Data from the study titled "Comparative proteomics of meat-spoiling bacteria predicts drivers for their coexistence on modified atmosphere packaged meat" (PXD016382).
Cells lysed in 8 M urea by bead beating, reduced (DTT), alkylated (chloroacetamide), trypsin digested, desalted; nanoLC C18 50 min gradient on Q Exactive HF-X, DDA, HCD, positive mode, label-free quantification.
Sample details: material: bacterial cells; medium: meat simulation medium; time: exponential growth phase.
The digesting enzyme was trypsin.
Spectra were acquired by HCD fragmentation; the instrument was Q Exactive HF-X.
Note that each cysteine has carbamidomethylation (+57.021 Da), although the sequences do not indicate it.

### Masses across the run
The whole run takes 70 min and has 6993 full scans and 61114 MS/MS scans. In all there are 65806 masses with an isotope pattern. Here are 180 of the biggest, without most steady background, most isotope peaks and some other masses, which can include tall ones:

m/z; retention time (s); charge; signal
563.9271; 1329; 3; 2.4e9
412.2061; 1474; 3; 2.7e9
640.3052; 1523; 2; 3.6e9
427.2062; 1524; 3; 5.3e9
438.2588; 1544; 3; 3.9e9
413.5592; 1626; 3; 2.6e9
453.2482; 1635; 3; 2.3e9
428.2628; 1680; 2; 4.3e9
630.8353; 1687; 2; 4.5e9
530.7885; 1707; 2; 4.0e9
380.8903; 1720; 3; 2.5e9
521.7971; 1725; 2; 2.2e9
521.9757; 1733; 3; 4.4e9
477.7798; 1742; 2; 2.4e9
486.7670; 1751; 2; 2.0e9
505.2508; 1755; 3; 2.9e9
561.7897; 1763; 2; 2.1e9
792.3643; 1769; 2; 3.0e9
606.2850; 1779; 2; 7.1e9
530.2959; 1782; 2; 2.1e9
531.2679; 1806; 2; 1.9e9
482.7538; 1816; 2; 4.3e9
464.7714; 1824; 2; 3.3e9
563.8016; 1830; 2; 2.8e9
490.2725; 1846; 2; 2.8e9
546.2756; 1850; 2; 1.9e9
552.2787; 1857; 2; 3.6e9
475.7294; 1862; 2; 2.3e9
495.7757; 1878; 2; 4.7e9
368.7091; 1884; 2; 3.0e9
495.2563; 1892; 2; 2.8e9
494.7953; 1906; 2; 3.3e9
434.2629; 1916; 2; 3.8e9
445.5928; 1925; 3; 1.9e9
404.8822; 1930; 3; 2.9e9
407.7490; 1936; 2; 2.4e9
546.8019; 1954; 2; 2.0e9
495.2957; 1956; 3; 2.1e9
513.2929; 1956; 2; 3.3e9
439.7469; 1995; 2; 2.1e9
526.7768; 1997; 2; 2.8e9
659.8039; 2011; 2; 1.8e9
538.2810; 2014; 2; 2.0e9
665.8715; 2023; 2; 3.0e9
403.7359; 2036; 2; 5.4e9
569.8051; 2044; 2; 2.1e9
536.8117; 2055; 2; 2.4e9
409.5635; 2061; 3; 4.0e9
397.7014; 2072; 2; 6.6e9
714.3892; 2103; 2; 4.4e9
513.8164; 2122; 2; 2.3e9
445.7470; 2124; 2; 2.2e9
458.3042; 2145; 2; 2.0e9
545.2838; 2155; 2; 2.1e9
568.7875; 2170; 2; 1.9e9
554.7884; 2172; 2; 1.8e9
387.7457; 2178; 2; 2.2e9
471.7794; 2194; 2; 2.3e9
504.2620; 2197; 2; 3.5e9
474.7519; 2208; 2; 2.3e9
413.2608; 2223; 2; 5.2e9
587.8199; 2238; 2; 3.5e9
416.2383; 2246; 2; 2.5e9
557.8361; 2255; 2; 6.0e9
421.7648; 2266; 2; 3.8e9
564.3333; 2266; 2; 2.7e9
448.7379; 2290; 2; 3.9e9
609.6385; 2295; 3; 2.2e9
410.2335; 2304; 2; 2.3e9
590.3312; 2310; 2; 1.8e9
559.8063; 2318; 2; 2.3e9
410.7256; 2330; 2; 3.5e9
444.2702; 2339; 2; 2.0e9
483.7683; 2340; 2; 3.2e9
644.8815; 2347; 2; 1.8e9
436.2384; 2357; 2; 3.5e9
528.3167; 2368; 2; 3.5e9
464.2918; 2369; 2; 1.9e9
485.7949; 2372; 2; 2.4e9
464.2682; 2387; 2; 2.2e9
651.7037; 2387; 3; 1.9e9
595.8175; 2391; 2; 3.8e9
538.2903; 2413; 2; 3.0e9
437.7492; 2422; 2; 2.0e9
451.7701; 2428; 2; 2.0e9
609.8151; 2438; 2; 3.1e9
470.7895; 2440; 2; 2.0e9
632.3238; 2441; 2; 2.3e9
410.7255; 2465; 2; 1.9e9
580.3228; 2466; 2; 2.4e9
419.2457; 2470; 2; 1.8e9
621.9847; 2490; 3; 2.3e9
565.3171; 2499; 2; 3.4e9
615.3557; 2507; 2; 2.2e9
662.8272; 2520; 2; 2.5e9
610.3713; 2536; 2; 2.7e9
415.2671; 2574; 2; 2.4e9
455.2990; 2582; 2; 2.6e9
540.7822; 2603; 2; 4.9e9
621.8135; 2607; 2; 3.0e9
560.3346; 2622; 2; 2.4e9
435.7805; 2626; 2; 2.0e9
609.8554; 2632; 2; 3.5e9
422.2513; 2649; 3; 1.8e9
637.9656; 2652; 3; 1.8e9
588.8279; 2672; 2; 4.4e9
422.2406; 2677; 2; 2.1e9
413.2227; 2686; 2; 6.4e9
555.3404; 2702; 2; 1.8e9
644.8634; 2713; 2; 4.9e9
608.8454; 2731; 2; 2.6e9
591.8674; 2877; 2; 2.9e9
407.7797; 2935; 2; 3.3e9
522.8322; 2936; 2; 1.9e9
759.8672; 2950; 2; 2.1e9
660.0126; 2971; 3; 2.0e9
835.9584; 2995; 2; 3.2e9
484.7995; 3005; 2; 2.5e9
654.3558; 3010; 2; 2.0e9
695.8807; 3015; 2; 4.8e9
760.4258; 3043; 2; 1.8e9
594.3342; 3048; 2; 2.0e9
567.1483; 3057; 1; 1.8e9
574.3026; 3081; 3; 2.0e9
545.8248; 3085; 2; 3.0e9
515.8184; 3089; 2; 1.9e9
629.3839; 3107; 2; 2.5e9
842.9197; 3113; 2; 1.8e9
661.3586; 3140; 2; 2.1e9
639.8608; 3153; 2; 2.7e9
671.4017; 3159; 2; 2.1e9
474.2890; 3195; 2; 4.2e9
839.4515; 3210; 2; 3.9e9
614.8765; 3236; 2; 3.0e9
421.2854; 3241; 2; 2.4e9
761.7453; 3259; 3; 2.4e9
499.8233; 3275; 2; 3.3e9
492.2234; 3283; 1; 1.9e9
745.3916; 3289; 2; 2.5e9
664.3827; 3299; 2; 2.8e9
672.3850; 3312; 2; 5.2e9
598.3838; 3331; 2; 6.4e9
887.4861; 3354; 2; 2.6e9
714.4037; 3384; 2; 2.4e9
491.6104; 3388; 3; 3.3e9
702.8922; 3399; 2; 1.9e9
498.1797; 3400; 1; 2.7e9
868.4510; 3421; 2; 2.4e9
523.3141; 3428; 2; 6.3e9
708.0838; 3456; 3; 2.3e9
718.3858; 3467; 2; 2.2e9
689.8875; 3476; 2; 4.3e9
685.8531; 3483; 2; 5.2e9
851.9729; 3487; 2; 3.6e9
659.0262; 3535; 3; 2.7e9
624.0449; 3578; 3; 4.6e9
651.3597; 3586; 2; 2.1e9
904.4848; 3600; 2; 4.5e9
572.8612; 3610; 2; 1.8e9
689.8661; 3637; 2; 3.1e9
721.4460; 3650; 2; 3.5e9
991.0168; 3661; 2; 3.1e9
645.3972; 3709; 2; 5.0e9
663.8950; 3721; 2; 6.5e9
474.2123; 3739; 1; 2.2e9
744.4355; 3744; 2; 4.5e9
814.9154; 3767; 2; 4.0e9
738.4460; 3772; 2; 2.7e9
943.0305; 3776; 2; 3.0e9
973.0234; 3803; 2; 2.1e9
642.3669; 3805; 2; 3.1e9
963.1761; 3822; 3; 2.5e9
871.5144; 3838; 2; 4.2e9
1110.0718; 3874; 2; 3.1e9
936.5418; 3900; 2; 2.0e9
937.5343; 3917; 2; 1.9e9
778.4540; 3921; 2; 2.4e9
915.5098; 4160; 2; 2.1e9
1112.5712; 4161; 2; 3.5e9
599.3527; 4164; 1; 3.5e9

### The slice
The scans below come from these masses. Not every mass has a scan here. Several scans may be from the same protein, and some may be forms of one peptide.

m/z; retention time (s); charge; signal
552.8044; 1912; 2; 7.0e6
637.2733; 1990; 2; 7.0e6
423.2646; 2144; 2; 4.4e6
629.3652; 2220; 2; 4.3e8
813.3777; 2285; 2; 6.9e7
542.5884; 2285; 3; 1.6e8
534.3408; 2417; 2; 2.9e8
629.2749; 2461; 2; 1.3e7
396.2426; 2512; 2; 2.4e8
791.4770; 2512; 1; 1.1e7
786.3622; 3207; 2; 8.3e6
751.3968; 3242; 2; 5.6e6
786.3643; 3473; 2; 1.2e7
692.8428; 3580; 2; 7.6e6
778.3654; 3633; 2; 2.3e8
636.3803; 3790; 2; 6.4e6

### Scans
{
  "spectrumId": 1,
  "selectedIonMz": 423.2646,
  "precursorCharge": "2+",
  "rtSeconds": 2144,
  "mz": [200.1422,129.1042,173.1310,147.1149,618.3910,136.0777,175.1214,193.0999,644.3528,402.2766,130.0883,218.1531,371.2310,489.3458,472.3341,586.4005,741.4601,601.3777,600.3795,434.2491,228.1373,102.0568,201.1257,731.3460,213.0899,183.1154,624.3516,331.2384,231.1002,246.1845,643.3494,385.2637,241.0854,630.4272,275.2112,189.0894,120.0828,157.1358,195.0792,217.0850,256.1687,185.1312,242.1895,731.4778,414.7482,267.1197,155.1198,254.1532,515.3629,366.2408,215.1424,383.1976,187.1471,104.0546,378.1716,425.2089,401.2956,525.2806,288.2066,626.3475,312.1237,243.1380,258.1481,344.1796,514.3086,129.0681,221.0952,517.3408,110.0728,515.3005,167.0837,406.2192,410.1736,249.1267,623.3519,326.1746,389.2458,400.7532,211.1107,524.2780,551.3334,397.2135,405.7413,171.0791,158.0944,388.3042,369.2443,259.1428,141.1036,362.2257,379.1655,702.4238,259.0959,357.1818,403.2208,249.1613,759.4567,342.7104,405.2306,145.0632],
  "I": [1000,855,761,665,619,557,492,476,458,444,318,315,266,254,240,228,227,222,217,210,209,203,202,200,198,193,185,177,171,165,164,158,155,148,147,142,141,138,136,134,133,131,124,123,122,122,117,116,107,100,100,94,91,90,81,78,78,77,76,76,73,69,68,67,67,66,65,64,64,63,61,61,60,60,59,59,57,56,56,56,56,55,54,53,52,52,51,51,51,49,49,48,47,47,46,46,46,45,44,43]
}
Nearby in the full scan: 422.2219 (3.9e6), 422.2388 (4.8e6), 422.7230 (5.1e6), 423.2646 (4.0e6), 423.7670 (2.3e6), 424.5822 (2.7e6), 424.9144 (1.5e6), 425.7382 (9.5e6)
Annotation: y1 +K at 147.1149, y2 +K at 275.2112, y4 +TL at 489.3458, y5 +E at 618.3910, y6 +L at 731.4778, y6^2 at 366.2408, b2 +NL at 228.1373, b3 +E at 357.1818, y1-H2O at 129.1042, y1-NH3 at 130.0883, y5-H2O at 600.3795, b2-NH3 at 211.1107, a2 at 200.1422, precursor-NH3^2 at 414.7482, Imm-E at 102.0568
Best match: NLETLKK
Probability correct: 60%
Protein: ATP synthase subunit delta (atpH, A0A2R7ZYI1), if the peptide is right

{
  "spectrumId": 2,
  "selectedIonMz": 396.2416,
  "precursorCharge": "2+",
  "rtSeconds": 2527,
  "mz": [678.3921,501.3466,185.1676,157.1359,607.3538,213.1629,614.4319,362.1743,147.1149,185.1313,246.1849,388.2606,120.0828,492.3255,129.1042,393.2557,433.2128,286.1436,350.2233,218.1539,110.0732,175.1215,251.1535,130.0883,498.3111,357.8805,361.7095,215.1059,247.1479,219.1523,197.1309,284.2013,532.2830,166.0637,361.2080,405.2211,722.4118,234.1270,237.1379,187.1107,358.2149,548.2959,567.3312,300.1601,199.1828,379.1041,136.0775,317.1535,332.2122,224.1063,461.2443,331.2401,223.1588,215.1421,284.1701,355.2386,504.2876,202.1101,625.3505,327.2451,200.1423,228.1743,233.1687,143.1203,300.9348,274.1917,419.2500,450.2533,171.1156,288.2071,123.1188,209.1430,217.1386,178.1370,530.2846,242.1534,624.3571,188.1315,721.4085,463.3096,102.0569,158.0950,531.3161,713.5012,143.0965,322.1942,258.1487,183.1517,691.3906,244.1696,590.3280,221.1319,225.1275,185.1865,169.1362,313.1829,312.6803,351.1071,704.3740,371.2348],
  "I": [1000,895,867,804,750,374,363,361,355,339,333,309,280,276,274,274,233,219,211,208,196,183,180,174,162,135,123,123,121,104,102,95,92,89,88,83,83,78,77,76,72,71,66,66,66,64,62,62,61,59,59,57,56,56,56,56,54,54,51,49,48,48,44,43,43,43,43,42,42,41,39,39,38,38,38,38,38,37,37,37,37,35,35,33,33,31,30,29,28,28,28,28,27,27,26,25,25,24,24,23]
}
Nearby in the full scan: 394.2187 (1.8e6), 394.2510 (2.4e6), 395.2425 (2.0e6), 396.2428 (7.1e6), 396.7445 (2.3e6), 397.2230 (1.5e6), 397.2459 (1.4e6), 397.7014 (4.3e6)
Annotation: y1 +K at 147.1149, y2 +V at 246.1849, y3 +F at 393.2557, y4 +V at 492.3255, y5 +D at 607.3538, y6 +A at 678.3921, b2 +LA at 185.1313, b3 +D at 300.1601, y1-H2O at 129.1042, y1-NH3 at 130.0883, y2-H2O at 228.1743, y5-NH3 at 590.3280, a2 at 157.1359, int. ADV at 286.1436, int. DVF at 362.1743, int. ADVF at 433.2128, int. DVFV at 461.2443, Imm-F at 120.0828
Best match: LADVFVK
Probability correct: 99%
Protein: ATP synthase subunit delta (atpH, A0A2R7ZYI1)

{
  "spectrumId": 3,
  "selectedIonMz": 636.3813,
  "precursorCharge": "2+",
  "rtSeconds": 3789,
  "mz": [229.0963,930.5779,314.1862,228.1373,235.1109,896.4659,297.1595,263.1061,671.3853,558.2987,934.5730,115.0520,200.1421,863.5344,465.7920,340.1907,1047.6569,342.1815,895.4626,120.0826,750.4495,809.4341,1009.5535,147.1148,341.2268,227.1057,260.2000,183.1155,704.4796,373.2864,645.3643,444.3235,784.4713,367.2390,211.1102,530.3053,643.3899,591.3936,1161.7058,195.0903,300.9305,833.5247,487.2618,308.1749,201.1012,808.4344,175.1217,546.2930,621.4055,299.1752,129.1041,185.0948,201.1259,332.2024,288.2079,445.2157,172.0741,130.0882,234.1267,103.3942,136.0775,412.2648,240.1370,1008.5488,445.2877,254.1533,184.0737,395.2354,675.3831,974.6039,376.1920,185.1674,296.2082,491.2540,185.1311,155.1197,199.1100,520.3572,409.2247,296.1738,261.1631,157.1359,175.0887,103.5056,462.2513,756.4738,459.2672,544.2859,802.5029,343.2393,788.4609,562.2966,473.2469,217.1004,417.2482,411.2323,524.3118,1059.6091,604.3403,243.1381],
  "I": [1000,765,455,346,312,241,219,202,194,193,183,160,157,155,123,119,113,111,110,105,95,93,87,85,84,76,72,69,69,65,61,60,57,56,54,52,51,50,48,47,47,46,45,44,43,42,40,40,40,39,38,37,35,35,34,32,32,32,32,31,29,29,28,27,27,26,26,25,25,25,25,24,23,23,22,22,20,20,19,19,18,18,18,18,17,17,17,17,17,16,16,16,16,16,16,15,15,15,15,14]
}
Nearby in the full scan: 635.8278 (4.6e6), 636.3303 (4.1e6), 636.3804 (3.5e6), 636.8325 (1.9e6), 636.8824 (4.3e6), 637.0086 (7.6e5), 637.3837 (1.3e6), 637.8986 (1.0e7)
Annotation: y1 +K at 147.1148, y2 +L at 260.2000, y3 +I at 373.2864, y4 +A at 444.3235, y5 +F at 591.3936, y6 +L at 704.4796, y7 +E at 833.5247, y8 +P at 930.5779, y8^2 at 465.7920, b2 +GG at 115.0520, b3 +N at 229.0963, b4 +I at 342.1815, y1-H2O at 129.1041, y1-NH3 at 130.0882, a3 at 201.1012, a4 at 314.1862, int. LFA at 332.2024, int. IPE at 340.1907, int. LFAI at 445.2877, int. PELF at 487.2618, int. PELFA at 558.2987, int. PELFAI at 671.3853, Imm-F at 120.0826
Best match: GGNIPELFAILK
Probability correct: 99%
Protein: RpiR family transcriptional regulator (CKN69_08650, A0A7Z8CY79)

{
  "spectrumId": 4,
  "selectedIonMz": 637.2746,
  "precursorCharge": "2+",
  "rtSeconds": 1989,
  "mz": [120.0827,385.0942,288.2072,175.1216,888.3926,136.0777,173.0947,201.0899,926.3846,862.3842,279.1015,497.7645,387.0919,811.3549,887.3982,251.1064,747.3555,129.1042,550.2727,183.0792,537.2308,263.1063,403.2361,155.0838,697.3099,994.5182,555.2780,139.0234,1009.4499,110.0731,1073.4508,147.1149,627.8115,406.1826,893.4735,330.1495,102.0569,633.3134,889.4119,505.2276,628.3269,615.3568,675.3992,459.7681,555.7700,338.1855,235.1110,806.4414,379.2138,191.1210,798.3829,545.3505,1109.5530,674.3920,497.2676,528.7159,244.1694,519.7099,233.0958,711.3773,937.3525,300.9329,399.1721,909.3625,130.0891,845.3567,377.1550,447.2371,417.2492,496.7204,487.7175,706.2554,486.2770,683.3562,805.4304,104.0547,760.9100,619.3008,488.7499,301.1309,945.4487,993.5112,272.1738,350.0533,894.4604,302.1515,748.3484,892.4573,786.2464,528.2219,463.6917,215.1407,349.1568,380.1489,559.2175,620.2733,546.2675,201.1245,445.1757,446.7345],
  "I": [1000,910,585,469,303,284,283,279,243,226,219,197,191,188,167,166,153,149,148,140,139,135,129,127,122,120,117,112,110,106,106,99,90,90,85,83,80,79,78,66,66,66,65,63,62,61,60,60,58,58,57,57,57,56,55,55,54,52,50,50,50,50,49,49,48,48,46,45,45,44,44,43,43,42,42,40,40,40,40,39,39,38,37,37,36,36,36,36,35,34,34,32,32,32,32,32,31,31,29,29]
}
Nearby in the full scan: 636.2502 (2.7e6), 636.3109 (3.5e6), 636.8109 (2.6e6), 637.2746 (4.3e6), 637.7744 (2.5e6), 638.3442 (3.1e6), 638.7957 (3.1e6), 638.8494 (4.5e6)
Annotation: y1 +R at 175.1216, y2 +I at 288.2072, y3 +D at 403.2361, y4 +M[Oxidation] at 550.2727, y5 +M[Oxidation] at 697.3099, y5^2 at 349.1568, y6 +N at 811.3549, y6^2 at 406.1826, y7 +D at 926.3846, y7^2 at 463.6917, y8 +F at 1073.4508, y8^2 at 537.2308, b2 +EA at 201.0899, y4-CH4SO at 486.2770, y5-CH4SO at 633.3134, y6-CH4SO at 747.3555, y7-CH4SO at 862.3842, y7-NH3 at 909.3625, y8-CH4SO at 1009.4499, y8-CH4SO^2 at 505.2276, y8-H2O^2 at 528.2219, y8-NH3^2 at 528.7159, b2-H2O at 183.0792, b3-H2O at 330.1495, b4-H2O at 445.1757, b5-H2O at 559.2175, b6-H2O at 706.2554, a1 at 102.0569, a2 at 173.0947, Imm-M at 104.0547, Imm-F at 120.0827
Best match: EAFDNM[Oxidation]M[Oxidation]DIR
Probability correct: 99%
Protein: ATP synthase subunit delta (atpH, A0A2R7ZYI1)

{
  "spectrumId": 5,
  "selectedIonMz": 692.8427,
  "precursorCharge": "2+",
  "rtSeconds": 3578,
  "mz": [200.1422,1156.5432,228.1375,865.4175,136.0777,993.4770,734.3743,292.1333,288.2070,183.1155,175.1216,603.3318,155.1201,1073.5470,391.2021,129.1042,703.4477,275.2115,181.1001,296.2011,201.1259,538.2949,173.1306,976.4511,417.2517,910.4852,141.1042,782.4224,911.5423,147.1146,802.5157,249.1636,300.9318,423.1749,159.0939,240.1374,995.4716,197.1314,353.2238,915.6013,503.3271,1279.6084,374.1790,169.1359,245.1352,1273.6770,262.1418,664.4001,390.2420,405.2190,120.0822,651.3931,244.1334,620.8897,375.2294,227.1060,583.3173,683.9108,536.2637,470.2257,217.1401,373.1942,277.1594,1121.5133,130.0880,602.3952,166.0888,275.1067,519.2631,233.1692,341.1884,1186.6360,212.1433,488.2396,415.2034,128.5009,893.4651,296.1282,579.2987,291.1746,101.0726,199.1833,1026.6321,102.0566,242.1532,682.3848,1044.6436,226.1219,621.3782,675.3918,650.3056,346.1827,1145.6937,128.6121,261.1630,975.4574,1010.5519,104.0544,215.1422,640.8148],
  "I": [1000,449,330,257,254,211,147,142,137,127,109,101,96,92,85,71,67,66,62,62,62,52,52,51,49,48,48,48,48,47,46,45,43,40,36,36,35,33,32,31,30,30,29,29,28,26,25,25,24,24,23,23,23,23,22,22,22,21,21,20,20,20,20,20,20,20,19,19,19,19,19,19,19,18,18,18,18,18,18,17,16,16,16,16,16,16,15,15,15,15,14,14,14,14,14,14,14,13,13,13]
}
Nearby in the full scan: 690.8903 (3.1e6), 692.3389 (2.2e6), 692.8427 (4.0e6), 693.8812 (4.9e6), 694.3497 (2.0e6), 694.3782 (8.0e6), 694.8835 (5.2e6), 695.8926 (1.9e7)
Annotation: y1 +R at 175.1216, y2 +I at 288.2070, y3 +E at 417.2517, y4 +W at 603.3318, y5 +M at 734.3743, y6 +M at 865.4175, y7 +Q at 993.4770, y8 +Y at 1156.5432, b2 +NI at 228.1375, b3 +Y at 391.2021, b4 +Q at 519.2631, b5 +M at 650.3056, y7-NH3 at 976.4511, y7-H2O^2 at 488.2396, b3-H2O at 373.1942, b3-NH3 at 374.1790, a2 at 200.1422, int. IY-CO at 249.1636, int. IY at 277.1594, int. YQ at 292.1333, int. IYQ at 405.2190, int. YQM at 423.1749, int. IYQM at 536.2637, Imm-Q at 101.0726, Imm-E at 102.0566, Imm-M at 104.0544, Imm-Y at 136.0777, Imm-W at 159.0939
Best match: NIYQMMWEIR with an M+1 precursor
Probability correct: 99%
Protein: Pyruvate dehydrogenase (CKN69_08860, A0A2R7ZVM7)

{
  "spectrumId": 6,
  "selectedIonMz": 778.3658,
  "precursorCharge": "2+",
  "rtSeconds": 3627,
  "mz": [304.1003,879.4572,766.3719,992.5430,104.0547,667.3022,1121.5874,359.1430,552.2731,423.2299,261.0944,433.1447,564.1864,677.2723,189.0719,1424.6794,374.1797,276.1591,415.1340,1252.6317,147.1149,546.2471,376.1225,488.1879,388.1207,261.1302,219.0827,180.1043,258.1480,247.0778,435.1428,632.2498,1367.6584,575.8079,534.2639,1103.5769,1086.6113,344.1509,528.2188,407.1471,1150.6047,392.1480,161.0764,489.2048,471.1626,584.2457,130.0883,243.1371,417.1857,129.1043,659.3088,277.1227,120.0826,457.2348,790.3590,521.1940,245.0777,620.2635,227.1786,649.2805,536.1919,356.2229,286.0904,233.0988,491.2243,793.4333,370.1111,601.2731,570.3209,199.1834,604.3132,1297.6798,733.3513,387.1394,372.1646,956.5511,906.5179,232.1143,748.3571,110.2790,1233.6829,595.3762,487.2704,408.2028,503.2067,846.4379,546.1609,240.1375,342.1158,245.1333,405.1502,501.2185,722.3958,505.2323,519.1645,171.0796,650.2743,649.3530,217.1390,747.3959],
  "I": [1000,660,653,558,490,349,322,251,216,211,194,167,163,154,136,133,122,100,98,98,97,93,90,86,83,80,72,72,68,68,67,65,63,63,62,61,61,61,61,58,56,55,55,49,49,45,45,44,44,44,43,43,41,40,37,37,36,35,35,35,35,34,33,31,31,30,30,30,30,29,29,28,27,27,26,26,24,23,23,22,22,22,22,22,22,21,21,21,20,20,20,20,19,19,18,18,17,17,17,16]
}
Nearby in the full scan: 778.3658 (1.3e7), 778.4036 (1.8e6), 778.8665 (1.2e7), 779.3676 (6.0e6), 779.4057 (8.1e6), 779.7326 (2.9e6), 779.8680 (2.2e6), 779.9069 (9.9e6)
Annotation: y1 +K at 147.1149, y2 +E at 276.1591, y3 +F at 423.2299, y4 +E at 552.2731, y5 +D at 667.3022, y6 +V at 766.3719, y7 +I at 879.4572, y8 +L at 992.5430, y9 +E at 1121.5874, y10 +M at 1252.6317, y11 +D at 1367.6584, y12 +G at 1424.6794, b2 +MG at 189.0719, b3 +D at 304.1003, b4 +M at 435.1428, b5 +E at 564.1864, b6 +L at 677.2723, b7 +I at 790.3590, y1-H2O at 129.1043, y1-NH3 at 130.0883, y2-H2O at 258.1480, y4-H2O at 534.2639, y5-NH3 at 650.2743, y6-H2O at 748.3571, y9-H2O at 1103.5769, b3-H2O at 286.0904, a2 at 161.0764, a4 at 407.1471, a5 at 536.1919, a6 at 649.2805, int. LI-CO at 199.1834, int. DM-CO at 219.0827, int. LI at 227.1786, int. ME-CO at 233.0988, int. EL at 243.1371, int. DE at 245.0777, int. DM at 247.0778, int. ME at 261.0944, int. EF at 277.1227, int. VDE at 344.1509, int. ELI at 356.2229, int. MEL at 374.1797, int. DME at 376.1225, int. DEF at 392.1480, int. GDME at 433.1447, int. IVDE at 457.2348, int. DMEL at 489.2048, int. DEFE at 521.1940, Imm-M at 104.0547, Imm-F at 120.0826
Best match: MGDMELIVDEFEK
Probability correct: 99%
Protein: ATP synthase subunit delta (atpH, A0A2R7ZYI1)

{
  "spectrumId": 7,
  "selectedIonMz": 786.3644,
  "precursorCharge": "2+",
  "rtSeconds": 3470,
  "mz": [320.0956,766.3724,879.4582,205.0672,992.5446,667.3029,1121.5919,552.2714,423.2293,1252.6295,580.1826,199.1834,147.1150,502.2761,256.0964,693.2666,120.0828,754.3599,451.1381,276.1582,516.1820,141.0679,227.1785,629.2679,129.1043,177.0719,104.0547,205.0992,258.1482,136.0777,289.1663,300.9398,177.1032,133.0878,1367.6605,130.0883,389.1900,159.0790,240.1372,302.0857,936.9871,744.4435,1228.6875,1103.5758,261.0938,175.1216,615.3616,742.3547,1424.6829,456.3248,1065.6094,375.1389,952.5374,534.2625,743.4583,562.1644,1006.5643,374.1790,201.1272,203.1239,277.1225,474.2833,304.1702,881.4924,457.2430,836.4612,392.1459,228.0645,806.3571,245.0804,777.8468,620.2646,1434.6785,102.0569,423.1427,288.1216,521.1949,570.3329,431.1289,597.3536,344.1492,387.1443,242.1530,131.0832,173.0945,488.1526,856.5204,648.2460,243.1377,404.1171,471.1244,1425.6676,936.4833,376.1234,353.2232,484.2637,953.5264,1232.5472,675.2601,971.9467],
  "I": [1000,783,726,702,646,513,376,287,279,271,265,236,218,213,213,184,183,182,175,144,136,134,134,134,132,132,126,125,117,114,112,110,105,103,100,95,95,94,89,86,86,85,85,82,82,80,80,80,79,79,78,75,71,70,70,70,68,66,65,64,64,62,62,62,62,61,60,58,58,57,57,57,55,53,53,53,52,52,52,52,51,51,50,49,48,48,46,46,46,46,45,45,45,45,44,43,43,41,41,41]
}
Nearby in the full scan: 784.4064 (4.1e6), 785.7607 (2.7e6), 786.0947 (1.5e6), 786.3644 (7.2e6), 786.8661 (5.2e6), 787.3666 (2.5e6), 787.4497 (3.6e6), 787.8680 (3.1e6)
Compared with scan 6, this peptide measures about 16.00 Da heavier. Recurring here: that scan's y5, y6, y7, y8, y9, y10, y11 and y12. Shifted by that mass: that scan's b2 to 205.0672, b3 to 320.0956, b4 to 451.1381, b5 to 580.1826, b6 to 693.2666.
Annotation: y1 +K at 147.1150, y2 +E at 276.1582, y3 +F at 423.2293, y4 +E at 552.2714, y5 +D at 667.3029, y6 +V at 766.3724, y7 +I at 879.4582, y8 +L at 992.5446, y9 +E at 1121.5919, y10 +M at 1252.6295, y11 +D at 1367.6605, y12 +G at 1424.6829, b2 +M[Oxidation]G at 205.0672, b3 +D at 320.0956, b4 +M at 451.1381, b5 +E at 580.1826, b6 +L at 693.2666, b7 +I at 806.3571, y1-H2O at 129.1043, y1-NH3 at 130.0883, y2-H2O at 258.1482, y4-H2O at 534.2625, y9-H2O at 1103.5758, b2-CH4SO at 141.0679, b3-CH4SO at 256.0964, b3-H2O at 302.0857, b5-CH4SO at 516.1820, b6-CH4SO at 629.2679, b6-H2O at 675.2601, b7-CH4SO at 742.3547, a2 at 177.0719, a4 at 423.1427, precursor-CH4SO^2 at 754.3599, precursor-NH3^2 at 777.8468, int. LI-CO at 199.1834, int. LI at 227.1785, int. EL at 243.1377, int. DE at 245.0804, int. ME at 261.0938, int. EF at 277.1225, int. VDE at 344.1492, int. MEL at 374.1790, int. DME at 376.1234, int. DEFE at 521.1949, Imm-E at 102.0569, Imm-M at 104.0547, Imm-F at 120.0828
Best match: M[Oxidation]GDMELIVDEFEK
Probability correct: 99%
Protein: ATP synthase subunit delta (atpH, A0A2R7ZYI1)

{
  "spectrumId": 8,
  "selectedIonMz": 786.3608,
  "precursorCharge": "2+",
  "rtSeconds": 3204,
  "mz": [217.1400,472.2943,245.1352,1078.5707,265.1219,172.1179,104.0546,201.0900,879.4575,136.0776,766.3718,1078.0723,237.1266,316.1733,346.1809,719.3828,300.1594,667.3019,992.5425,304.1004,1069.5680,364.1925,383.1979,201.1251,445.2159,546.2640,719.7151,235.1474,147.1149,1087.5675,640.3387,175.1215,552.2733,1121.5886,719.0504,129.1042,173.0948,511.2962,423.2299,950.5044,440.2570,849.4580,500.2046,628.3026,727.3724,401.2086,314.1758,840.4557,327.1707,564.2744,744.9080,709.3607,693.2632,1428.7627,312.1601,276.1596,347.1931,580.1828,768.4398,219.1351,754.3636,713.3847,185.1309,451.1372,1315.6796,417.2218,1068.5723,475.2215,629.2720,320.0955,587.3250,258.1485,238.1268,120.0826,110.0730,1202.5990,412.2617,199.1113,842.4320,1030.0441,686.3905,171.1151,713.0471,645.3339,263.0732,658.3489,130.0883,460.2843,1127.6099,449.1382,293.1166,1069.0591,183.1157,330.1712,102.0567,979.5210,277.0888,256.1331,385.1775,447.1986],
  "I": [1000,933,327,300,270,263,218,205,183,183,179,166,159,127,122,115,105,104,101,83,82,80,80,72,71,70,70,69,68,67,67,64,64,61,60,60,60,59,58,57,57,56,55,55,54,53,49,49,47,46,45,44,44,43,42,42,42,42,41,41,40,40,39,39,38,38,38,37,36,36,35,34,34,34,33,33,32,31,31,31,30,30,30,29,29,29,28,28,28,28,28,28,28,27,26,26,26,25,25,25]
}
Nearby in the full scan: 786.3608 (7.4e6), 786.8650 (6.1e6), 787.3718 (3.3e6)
Same precursor as scan 7, but 4 min earlier. A modification may sit on another residue here, which would move the fragments between the two sites. Shared peaks include scan 7's y2, y3, y4, y5, y6, y7, y8 and y9.
Annotation: y1 +K at 147.1149, y2 +E at 276.1596, y3 +F at 423.2299, y4 +E at 552.2733, y5 +D at 667.3019, y6 +V at 766.3718, y7 +I at 879.4575, y8 +L at 992.5425, y9 +E at 1121.5886, b3 +MGD at 304.1004, b4 +M[Oxidation] at 451.1372, b5 +E at 580.1828, b6 +L at 693.2632, y1-H2O at 129.1042, y1-NH3 at 130.0883, y2-H2O at 258.1485, b6-CH4SO at 629.2720, precursor-CH4SO^2 at 754.3636, Imm-E at 102.0567, Imm-M at 104.0546, Imm-F at 120.0826
Best match: MGDM[Oxidation]ELIVDEFEK
Probability correct: 90%
Runners-up: M[Oxidation]GDMELIVDEFEK 10%
Protein: ATP synthase subunit delta (atpH, A0A2R7ZYI1)

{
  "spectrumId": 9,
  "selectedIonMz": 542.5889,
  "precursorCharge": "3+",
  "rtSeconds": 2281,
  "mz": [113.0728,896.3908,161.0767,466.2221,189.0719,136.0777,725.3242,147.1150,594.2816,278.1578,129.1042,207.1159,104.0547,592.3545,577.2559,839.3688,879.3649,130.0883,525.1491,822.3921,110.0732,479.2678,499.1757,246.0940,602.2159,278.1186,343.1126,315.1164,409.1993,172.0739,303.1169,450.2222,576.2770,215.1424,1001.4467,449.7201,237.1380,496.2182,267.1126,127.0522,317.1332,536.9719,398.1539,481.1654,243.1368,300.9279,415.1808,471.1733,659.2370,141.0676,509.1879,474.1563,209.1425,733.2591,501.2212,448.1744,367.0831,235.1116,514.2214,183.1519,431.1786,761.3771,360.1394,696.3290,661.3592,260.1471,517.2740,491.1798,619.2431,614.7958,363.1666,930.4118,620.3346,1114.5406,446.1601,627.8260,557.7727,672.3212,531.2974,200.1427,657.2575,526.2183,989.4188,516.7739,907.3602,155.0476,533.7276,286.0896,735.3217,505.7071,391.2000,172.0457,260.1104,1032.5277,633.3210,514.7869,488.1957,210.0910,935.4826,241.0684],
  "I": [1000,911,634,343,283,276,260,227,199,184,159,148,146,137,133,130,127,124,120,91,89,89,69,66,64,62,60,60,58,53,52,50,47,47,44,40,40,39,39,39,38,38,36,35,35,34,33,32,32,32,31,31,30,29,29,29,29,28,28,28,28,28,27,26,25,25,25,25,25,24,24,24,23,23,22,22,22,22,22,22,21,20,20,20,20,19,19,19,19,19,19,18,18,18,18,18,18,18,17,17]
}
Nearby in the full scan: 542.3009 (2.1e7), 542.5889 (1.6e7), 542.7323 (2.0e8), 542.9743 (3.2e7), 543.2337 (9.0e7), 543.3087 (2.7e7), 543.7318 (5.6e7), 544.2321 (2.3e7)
Annotation: y1 +K at 147.1150, y5 at 672.3212, y7 +EE at 930.4118, y8 +A at 1001.4467, y8^2 at 501.2212, y9 +L at 1114.5406, y9^2 at 557.7727, y10^2 +N at 614.7958, y11^2 +Y at 696.3290, b2 +AY at 235.1116, y1-H2O at 129.1042, y1-NH3 at 130.0883, a2 at 207.1159, Imm-H at 110.0732, Imm-Y at 136.0777
Best match: AYYNLAEEHDCIK
Probability correct: 90%
Protein: ATP synthase subunit delta (atpH, A0A2R7ZYI1)
Likely co-fragmented peptide: GMGNMQGMMK, 2+, precursor 542.73. Ions: b2 at 189.0719, b3 at 246.0940, y2 at 278.1578, b4 at 360.1394, y3 at 409.1993, y4 at 466.2221, b5 at 491.1798, y5 at 594.2816, b6 at 619.2431, y6 at 725.3242, y7 at 839.3688, y8 at 896.3908

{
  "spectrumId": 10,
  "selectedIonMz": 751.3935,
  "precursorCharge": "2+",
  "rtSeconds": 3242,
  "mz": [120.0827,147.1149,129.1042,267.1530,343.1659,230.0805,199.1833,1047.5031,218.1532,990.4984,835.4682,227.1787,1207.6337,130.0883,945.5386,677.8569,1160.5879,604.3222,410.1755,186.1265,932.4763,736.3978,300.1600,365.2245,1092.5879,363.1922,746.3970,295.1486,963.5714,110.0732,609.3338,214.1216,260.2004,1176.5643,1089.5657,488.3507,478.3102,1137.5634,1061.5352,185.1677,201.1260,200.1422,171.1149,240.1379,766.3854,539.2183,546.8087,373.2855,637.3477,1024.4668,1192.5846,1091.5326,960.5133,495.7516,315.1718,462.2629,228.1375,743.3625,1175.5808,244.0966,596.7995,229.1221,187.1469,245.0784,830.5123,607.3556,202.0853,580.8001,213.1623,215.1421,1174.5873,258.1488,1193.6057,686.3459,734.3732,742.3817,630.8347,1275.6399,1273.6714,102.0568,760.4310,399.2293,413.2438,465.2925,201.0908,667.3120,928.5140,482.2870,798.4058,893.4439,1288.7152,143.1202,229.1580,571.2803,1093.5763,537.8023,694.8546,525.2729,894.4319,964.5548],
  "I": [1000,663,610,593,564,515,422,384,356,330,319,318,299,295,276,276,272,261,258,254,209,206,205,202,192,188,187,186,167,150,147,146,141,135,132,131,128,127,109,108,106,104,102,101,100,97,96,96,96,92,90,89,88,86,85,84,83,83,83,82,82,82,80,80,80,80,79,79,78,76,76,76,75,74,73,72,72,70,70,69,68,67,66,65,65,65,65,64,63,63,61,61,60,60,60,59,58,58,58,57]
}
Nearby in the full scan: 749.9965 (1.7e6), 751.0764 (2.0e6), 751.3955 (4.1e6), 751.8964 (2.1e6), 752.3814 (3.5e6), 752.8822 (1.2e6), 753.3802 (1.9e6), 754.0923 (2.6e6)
Annotation: y1 +K at 147.1149, y2 +A at 218.1532, y3 +F at 365.2245, y4 +L at 478.3102, y5 +E at 607.3556, y6 +E at 736.3978, y7 +V at 835.4682, y8 +K at 963.5714, y8^2 at 482.2870, y9^2 +E at 546.8087, y10 +D at 1207.6337, y10^2 at 604.3222, y11^2 +F at 677.8569, b2 +FF at 295.1486, b3 +D at 410.1755, b4 +E at 539.2183, b5 +K at 667.3120, b6 +V at 766.3854, b8 +EE at 1024.4668, b9 +L at 1137.5634, y1-H2O at 129.1042, y1-NH3 at 130.0883, y2-H2O at 200.1422, y2-NH3 at 201.1260, y9-H2O^2 at 537.8023, a2 at 267.1530, precursor-H2O^2 at 742.3817, int. VE at 229.1221, int. EK-H2O at 240.1379, int. DE at 245.0784, int. EK at 258.1488, Imm-E at 102.0568, Imm-F at 120.0827
Best match: FFDEKVEELFAK
Probability correct: 99%
Protein: Pyruvate dehydrogenase (CKN69_08860, A0A2R7ZVM7)

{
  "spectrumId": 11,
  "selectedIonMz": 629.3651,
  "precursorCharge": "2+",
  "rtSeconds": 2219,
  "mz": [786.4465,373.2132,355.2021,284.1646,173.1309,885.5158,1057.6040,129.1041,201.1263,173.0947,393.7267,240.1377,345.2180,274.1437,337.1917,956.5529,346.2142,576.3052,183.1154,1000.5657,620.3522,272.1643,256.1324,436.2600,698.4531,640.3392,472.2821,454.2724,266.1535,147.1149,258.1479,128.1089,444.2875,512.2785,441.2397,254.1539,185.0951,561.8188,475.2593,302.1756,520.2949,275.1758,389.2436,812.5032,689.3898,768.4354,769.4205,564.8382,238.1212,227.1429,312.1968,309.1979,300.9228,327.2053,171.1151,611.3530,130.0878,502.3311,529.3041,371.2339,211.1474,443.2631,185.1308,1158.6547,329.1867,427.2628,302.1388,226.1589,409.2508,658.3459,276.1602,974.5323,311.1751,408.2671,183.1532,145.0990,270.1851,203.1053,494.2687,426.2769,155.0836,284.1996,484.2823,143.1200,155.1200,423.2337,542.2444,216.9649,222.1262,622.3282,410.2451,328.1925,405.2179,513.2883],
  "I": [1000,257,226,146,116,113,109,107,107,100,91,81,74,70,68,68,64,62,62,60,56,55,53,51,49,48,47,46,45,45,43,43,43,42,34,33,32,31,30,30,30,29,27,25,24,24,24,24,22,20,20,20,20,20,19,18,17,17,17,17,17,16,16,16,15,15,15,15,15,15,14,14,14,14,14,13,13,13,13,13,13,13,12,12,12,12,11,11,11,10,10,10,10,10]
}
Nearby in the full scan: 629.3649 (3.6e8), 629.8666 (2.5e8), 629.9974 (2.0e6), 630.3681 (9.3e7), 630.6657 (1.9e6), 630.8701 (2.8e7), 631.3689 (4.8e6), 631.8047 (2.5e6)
Annotation: y1 +K at 147.1149, y2 +Q at 275.1758, y3 +A at 346.2142, y4 +E at 475.2593, y5 +T at 576.3052, y6 +L at 689.3898, y7 +P at 786.4465, y7^2 at 393.7267, y8 +V at 885.5158, y8^2 at 443.2631, y9 +A at 956.5529, y10 +T at 1057.6040, y10^2 at 529.3041, y11 +T at 1158.6547, b2 +VT at 201.1263, b3 +T at 302.1756, b4 +A at 373.2132, b5 +V at 472.2821, y1-H2O at 129.1041, y1-NH3 at 130.0878, y2-NH3 at 258.1479, y3-NH3 at 329.1867, y7-H2O at 768.4354, y7-NH3 at 769.4205, y10-H2O^2 at 520.2949, b2-H2O at 183.1154, b3-H2O at 284.1646, b4-H2O at 355.2021, b5-H2O at 454.2724, a2 at 173.1309, a4 at 345.2180, a5 at 444.2875, precursor-H2O^2 at 620.3522, int. AV-CO at 143.1200, int. TA-CO at 145.0990, int. TA-H2O at 155.0836, int. AV at 171.1151, int. TA at 173.0947, int. PL-CO at 183.1532, int. TT-H2O at 185.0951, int. TT at 203.1053, int. PL at 211.1474, int. TAV-H2O at 254.1539, int. TTA-H2O at 256.1324, int. TAV at 272.1643, int. TTA at 274.1437, int. TEA at 302.1388, int. PLT at 312.1968, int. PLTE at 441.2397, int. PLTEA at 512.2785, int. PLTEAQ at 640.3392
Best match: VTTAVPLTEAQK
Probability correct: 99%
Protein: ATP synthase subunit delta (atpH, A0A2R7ZYI1)

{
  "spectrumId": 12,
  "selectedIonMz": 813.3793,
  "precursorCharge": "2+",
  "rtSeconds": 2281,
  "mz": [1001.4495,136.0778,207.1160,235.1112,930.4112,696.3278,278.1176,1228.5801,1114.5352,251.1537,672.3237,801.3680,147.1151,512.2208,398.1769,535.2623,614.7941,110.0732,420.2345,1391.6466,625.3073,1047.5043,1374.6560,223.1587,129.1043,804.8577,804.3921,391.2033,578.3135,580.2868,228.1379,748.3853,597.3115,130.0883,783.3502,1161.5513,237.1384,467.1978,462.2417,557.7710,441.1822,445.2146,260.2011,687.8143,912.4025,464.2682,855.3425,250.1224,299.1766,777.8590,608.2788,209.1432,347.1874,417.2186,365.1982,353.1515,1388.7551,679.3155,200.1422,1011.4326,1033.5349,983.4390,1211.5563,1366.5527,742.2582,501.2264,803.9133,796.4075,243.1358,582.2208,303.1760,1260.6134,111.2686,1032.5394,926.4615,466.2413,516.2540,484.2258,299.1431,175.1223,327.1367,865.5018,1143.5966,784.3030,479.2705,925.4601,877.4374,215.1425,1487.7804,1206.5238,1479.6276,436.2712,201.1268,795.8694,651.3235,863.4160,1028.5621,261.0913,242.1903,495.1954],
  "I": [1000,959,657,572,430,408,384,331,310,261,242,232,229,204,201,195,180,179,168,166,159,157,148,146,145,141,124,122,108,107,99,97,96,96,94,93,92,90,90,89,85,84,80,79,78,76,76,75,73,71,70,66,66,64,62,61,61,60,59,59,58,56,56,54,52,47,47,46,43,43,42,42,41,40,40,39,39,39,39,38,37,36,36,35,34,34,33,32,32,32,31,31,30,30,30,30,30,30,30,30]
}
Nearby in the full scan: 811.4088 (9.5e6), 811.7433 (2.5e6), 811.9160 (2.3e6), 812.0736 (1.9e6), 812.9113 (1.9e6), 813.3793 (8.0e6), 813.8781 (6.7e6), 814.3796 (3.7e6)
Same neutral mass as scan 9, in a different charge state and at about the same time. Shared peaks include scan 9's y5, y7, y8, y8^2, y9, y9^2, y10^2 and y11^2.
Annotation: y1 +K at 147.1151, y2 +I at 260.2011, y3 +C at 420.2345, y4 +D at 535.2623, y5 +H at 672.3237, y6 +E at 801.3680, y7 +E at 930.4112, y8 +A at 1001.4495, y8^2 at 501.2264, y9 +L at 1114.5352, y9^2 at 557.7710, y10 +N at 1228.5801, y10^2 at 614.7941, y11 +Y at 1391.6466, y11^2 at 696.3278, y12^2 +Y at 777.8590, b2 +AY at 235.1112, b3 +Y at 398.1769, b4 +N at 512.2208, b5 +L at 625.3073, b10 at 1206.5238, b11 +C at 1366.5527, y1-H2O at 129.1043, y1-NH3 at 130.0883, y2-H2O at 242.1903, y6-H2O at 783.3502, y7-H2O at 912.4025, y8-H2O at 983.4390, y10-NH3 at 1211.5563, y11-NH3^2 at 687.8143, b4-NH3 at 495.1954, b5-NH3 at 608.2788, b6-NH3 at 679.3155, a2 at 207.1160, a4 at 484.2258, a5 at 597.3115, precursor-NH3^2 at 804.8577, int. NL-CO at 200.1422, int. NL at 228.1379, int. YN-CO at 250.1224, int. YN at 278.1176, int. YY-CO at 299.1431, int. NLA at 299.1766, int. YY at 327.1367, int. YNL at 391.2033, int. YYN at 441.1822, int. YNLA at 462.2417, int. AEEH at 467.1978, Imm-H at 110.0732, Imm-Y at 136.0778
Best match: AYYNLAEEHDCIK
Probability correct: 99%
Protein: ATP synthase subunit delta (atpH, A0A2R7ZYI1)
Likely co-fragmented peptide: HLNVNPSNSSWVNR, 2+, precursor 812.42. Ions: y1 at 175.1223, b2 at 251.1537, b3 at 365.1982, b4 at 464.2682, b5 at 578.3135, y6 at 748.3853

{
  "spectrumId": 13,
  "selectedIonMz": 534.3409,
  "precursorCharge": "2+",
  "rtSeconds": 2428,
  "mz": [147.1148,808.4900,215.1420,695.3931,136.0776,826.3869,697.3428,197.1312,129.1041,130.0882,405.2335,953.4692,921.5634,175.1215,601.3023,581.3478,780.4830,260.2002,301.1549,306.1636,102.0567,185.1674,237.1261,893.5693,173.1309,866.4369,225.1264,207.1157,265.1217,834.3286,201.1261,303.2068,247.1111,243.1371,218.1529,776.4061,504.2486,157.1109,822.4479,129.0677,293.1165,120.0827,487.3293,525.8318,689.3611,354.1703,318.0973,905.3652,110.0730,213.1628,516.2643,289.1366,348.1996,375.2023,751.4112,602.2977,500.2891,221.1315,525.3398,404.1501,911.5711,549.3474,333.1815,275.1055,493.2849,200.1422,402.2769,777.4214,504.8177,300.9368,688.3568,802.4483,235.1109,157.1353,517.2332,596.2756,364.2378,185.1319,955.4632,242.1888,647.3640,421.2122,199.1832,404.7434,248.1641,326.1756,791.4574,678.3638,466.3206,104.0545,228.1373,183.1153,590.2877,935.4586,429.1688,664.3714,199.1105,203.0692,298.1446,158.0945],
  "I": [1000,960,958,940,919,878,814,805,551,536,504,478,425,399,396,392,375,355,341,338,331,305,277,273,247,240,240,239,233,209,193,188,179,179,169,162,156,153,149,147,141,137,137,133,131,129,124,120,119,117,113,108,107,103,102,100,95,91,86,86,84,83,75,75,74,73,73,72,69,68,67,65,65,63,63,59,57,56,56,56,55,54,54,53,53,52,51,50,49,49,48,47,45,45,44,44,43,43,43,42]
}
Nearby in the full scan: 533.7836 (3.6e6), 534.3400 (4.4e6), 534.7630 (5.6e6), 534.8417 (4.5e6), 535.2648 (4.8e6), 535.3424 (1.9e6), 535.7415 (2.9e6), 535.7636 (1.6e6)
Annotation: y1 +K at 147.1148, y2 +I at 260.2002, y4 +NL at 487.3293, y8 at 911.5711, b4 at 466.3206, b5 +D at 581.3478, b6 +N at 695.3931, b6^2 at 348.1996, b7^2 +L at 404.7434, b8 +I at 921.5634, y1-H2O at 129.1041, y1-NH3 at 130.0882, y2-H2O at 242.1888, b6-NH3 at 678.3638, b7-NH3 at 791.4574, a8 at 893.5693
Best match: RPIVDNLIK
Probability correct: 99%
Protein: ATP synthase subunit delta (atpH, A0A2R7ZYI1)

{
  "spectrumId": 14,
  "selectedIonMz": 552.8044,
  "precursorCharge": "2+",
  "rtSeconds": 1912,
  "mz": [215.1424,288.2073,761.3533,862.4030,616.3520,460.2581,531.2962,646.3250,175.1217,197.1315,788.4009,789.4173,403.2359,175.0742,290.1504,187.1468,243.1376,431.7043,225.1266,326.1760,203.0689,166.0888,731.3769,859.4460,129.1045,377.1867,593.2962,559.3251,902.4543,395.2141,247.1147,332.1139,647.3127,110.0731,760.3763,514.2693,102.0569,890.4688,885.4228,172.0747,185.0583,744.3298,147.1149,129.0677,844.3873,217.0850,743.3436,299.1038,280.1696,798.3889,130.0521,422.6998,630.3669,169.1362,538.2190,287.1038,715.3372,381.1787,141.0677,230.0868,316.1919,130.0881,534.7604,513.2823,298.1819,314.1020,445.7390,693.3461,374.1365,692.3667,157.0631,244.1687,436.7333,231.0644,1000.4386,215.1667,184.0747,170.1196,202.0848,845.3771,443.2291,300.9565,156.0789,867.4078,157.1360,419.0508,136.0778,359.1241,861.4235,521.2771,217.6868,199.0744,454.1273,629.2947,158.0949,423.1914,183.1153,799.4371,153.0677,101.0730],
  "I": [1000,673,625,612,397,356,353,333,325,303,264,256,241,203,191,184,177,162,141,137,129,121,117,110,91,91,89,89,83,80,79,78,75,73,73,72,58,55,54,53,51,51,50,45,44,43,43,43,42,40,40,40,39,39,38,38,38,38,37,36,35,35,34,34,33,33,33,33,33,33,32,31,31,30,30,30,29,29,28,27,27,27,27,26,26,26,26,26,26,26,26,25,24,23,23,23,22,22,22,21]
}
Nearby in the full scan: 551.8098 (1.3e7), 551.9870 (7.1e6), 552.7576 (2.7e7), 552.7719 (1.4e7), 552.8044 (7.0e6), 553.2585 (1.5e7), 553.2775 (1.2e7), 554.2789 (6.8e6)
Annotation: y1 +R at 175.1217, y5 at 593.2962, y6 +V at 692.3667, y7 +P at 789.4173, y7^2 at 395.2141, y8 +T at 890.4688, y8^2 at 445.7390, b2 +TL at 215.1424, b3 +T at 316.1919, y1-NH3 at 158.0949, y8-H2O^2 at 436.7333, b2-H2O at 197.1315, b3-H2O at 298.1819, a2 at 187.1468, Imm-E at 102.0569
Best match: TLTPVTTSER
Probability correct: 60%
Protein: RpiR family transcriptional regulator (CKN69_08650, A0A7Z8CY79), if the peptide is right
Likely co-fragmented peptide: DSNGDGVGDLR, 2+, precursor 552.76. Ions: b2 at 203.0689, y2 at 288.2073, b4 at 374.1365, y3 at 403.2359, y4 at 460.2581, y5 at 559.3251, y6 at 616.3520, y7 at 731.3769, y8 at 788.4009

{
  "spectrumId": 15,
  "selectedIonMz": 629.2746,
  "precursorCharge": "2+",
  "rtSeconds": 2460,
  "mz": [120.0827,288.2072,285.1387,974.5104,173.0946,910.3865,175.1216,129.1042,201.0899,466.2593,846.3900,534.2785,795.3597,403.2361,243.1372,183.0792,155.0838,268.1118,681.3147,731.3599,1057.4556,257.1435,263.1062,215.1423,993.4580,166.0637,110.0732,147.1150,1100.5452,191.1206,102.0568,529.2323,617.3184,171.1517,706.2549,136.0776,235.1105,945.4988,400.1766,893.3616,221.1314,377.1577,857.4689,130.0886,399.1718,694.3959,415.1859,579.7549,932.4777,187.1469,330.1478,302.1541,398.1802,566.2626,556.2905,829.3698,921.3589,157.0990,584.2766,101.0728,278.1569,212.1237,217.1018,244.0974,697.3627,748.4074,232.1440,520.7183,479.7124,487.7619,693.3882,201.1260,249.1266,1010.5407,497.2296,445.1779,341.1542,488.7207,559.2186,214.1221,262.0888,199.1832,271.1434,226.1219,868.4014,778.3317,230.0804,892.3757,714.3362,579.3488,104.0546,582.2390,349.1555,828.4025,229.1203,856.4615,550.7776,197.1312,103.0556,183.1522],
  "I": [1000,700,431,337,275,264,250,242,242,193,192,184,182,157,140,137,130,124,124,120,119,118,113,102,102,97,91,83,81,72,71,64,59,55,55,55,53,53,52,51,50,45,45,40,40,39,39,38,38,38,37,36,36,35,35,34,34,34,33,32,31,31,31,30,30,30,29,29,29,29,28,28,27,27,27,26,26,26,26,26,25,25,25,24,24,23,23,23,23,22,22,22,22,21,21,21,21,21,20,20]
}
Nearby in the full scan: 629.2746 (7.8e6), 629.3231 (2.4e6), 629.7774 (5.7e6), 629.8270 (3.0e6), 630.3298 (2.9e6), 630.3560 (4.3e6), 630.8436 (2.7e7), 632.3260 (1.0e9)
Compared with scan 4, this peptide measures about 16.00 Da lighter. Shared peaks include scan 4's b2, y1, y2 and y3. Moved by the same mass, divided by the ion's charge: scan 4's y4 to 534.2785, y5 to 681.3147, y6 to 795.3597, y6^2 to 398.1802, y7 to 910.3865.
Annotation: y1 +R at 175.1216, y2 +I at 288.2072, y3 +D at 403.2361, y4 +M at 534.2785, y5 +M[Oxidation] at 681.3147, y6 +N at 795.3597, y6^2 at 398.1802, y7 +D at 910.3865, y8 +F at 1057.4556, y8^2 at 529.2323, b2 +EA at 201.0899, y5-CH4SO at 617.3184, y6-CH4SO at 731.3599, y6-NH3 at 778.3317, y7-CH4SO at 846.3900, y7-H2O at 892.3757, y7-NH3 at 893.3616, y8-CH4SO at 993.4580, y8-CH4SO^2 at 497.2296, y8-NH3^2 at 520.7183, b2-H2O at 183.0792, b3-H2O at 330.1478, b4-H2O at 445.1779, b5-H2O at 559.2186, b6-H2O at 706.2549, a1 at 102.0568, a2 at 173.0946, int. DI-CO at 201.1260, int. DI at 229.1203, int. DN at 230.0804, int. FD-CO at 235.1105, int. NM[Oxidation] at 262.0888, int. FD at 263.1062, Imm-M at 104.0546, Imm-F at 120.0827
Best match: EAFDNM[Oxidation]MDIR
Probability correct: 99%
Protein: ATP synthase subunit delta (atpH, A0A2R7ZYI1)

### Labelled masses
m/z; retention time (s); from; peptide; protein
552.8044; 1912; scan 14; TLTPVTTSER (uncertain); RpiR family transcriptional regulator (A0A7Z8CY79), if the peptide is right
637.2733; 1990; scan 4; EAFDNM[Oxidation]M[Oxidation]DIR; atpH
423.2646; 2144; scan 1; NLETLKK (uncertain); atpH, if the peptide is right
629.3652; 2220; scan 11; VTTAVPLTEAQK; atpH
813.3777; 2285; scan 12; AYYNLAEEHDCIK; atpH
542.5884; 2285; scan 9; AYYNLAEEHDCIK; atpH
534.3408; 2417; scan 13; RPIVDNLIK; atpH
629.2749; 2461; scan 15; EAFDNM[Oxidation]MDIR; atpH
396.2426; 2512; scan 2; LADVFVK; atpH
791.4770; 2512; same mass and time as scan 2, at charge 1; LADVFVK; atpH
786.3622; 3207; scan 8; MGDM[Oxidation]ELIVDEFEK (site uncertain); atpH
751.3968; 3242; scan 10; FFDEKVEELFAK; Pyruvate dehydrogenase (A0A2R7ZVM7)
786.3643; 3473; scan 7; M[Oxidation]GDMELIVDEFEK; atpH
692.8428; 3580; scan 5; NIYQMMWEIR with an M+1 precursor; Pyruvate dehydrogenase (A0A2R7ZVM7)
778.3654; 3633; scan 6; MGDMELIVDEFEK; atpH
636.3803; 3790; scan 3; GGNIPELFAILK; RpiR family transcriptional regulator (A0A7Z8CY79)

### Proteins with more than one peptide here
- Scans 2, 4, 6, 7, 8, 9, 11, 12, 13 and 15: 6 peptides of ATP synthase subunit delta (atpH, A0A2R7ZYI1). These scans cover residues 15-37, 61-69, 88-100, 113-124 and 127-133 of its 180 residues. Scan 1 may belong here too.
- Scans 5 and 10: 2 peptides of Pyruvate dehydrogenase (CKN69_08860, A0A2R7ZVM7). These scans cover residues 18-39 of its 329 residues.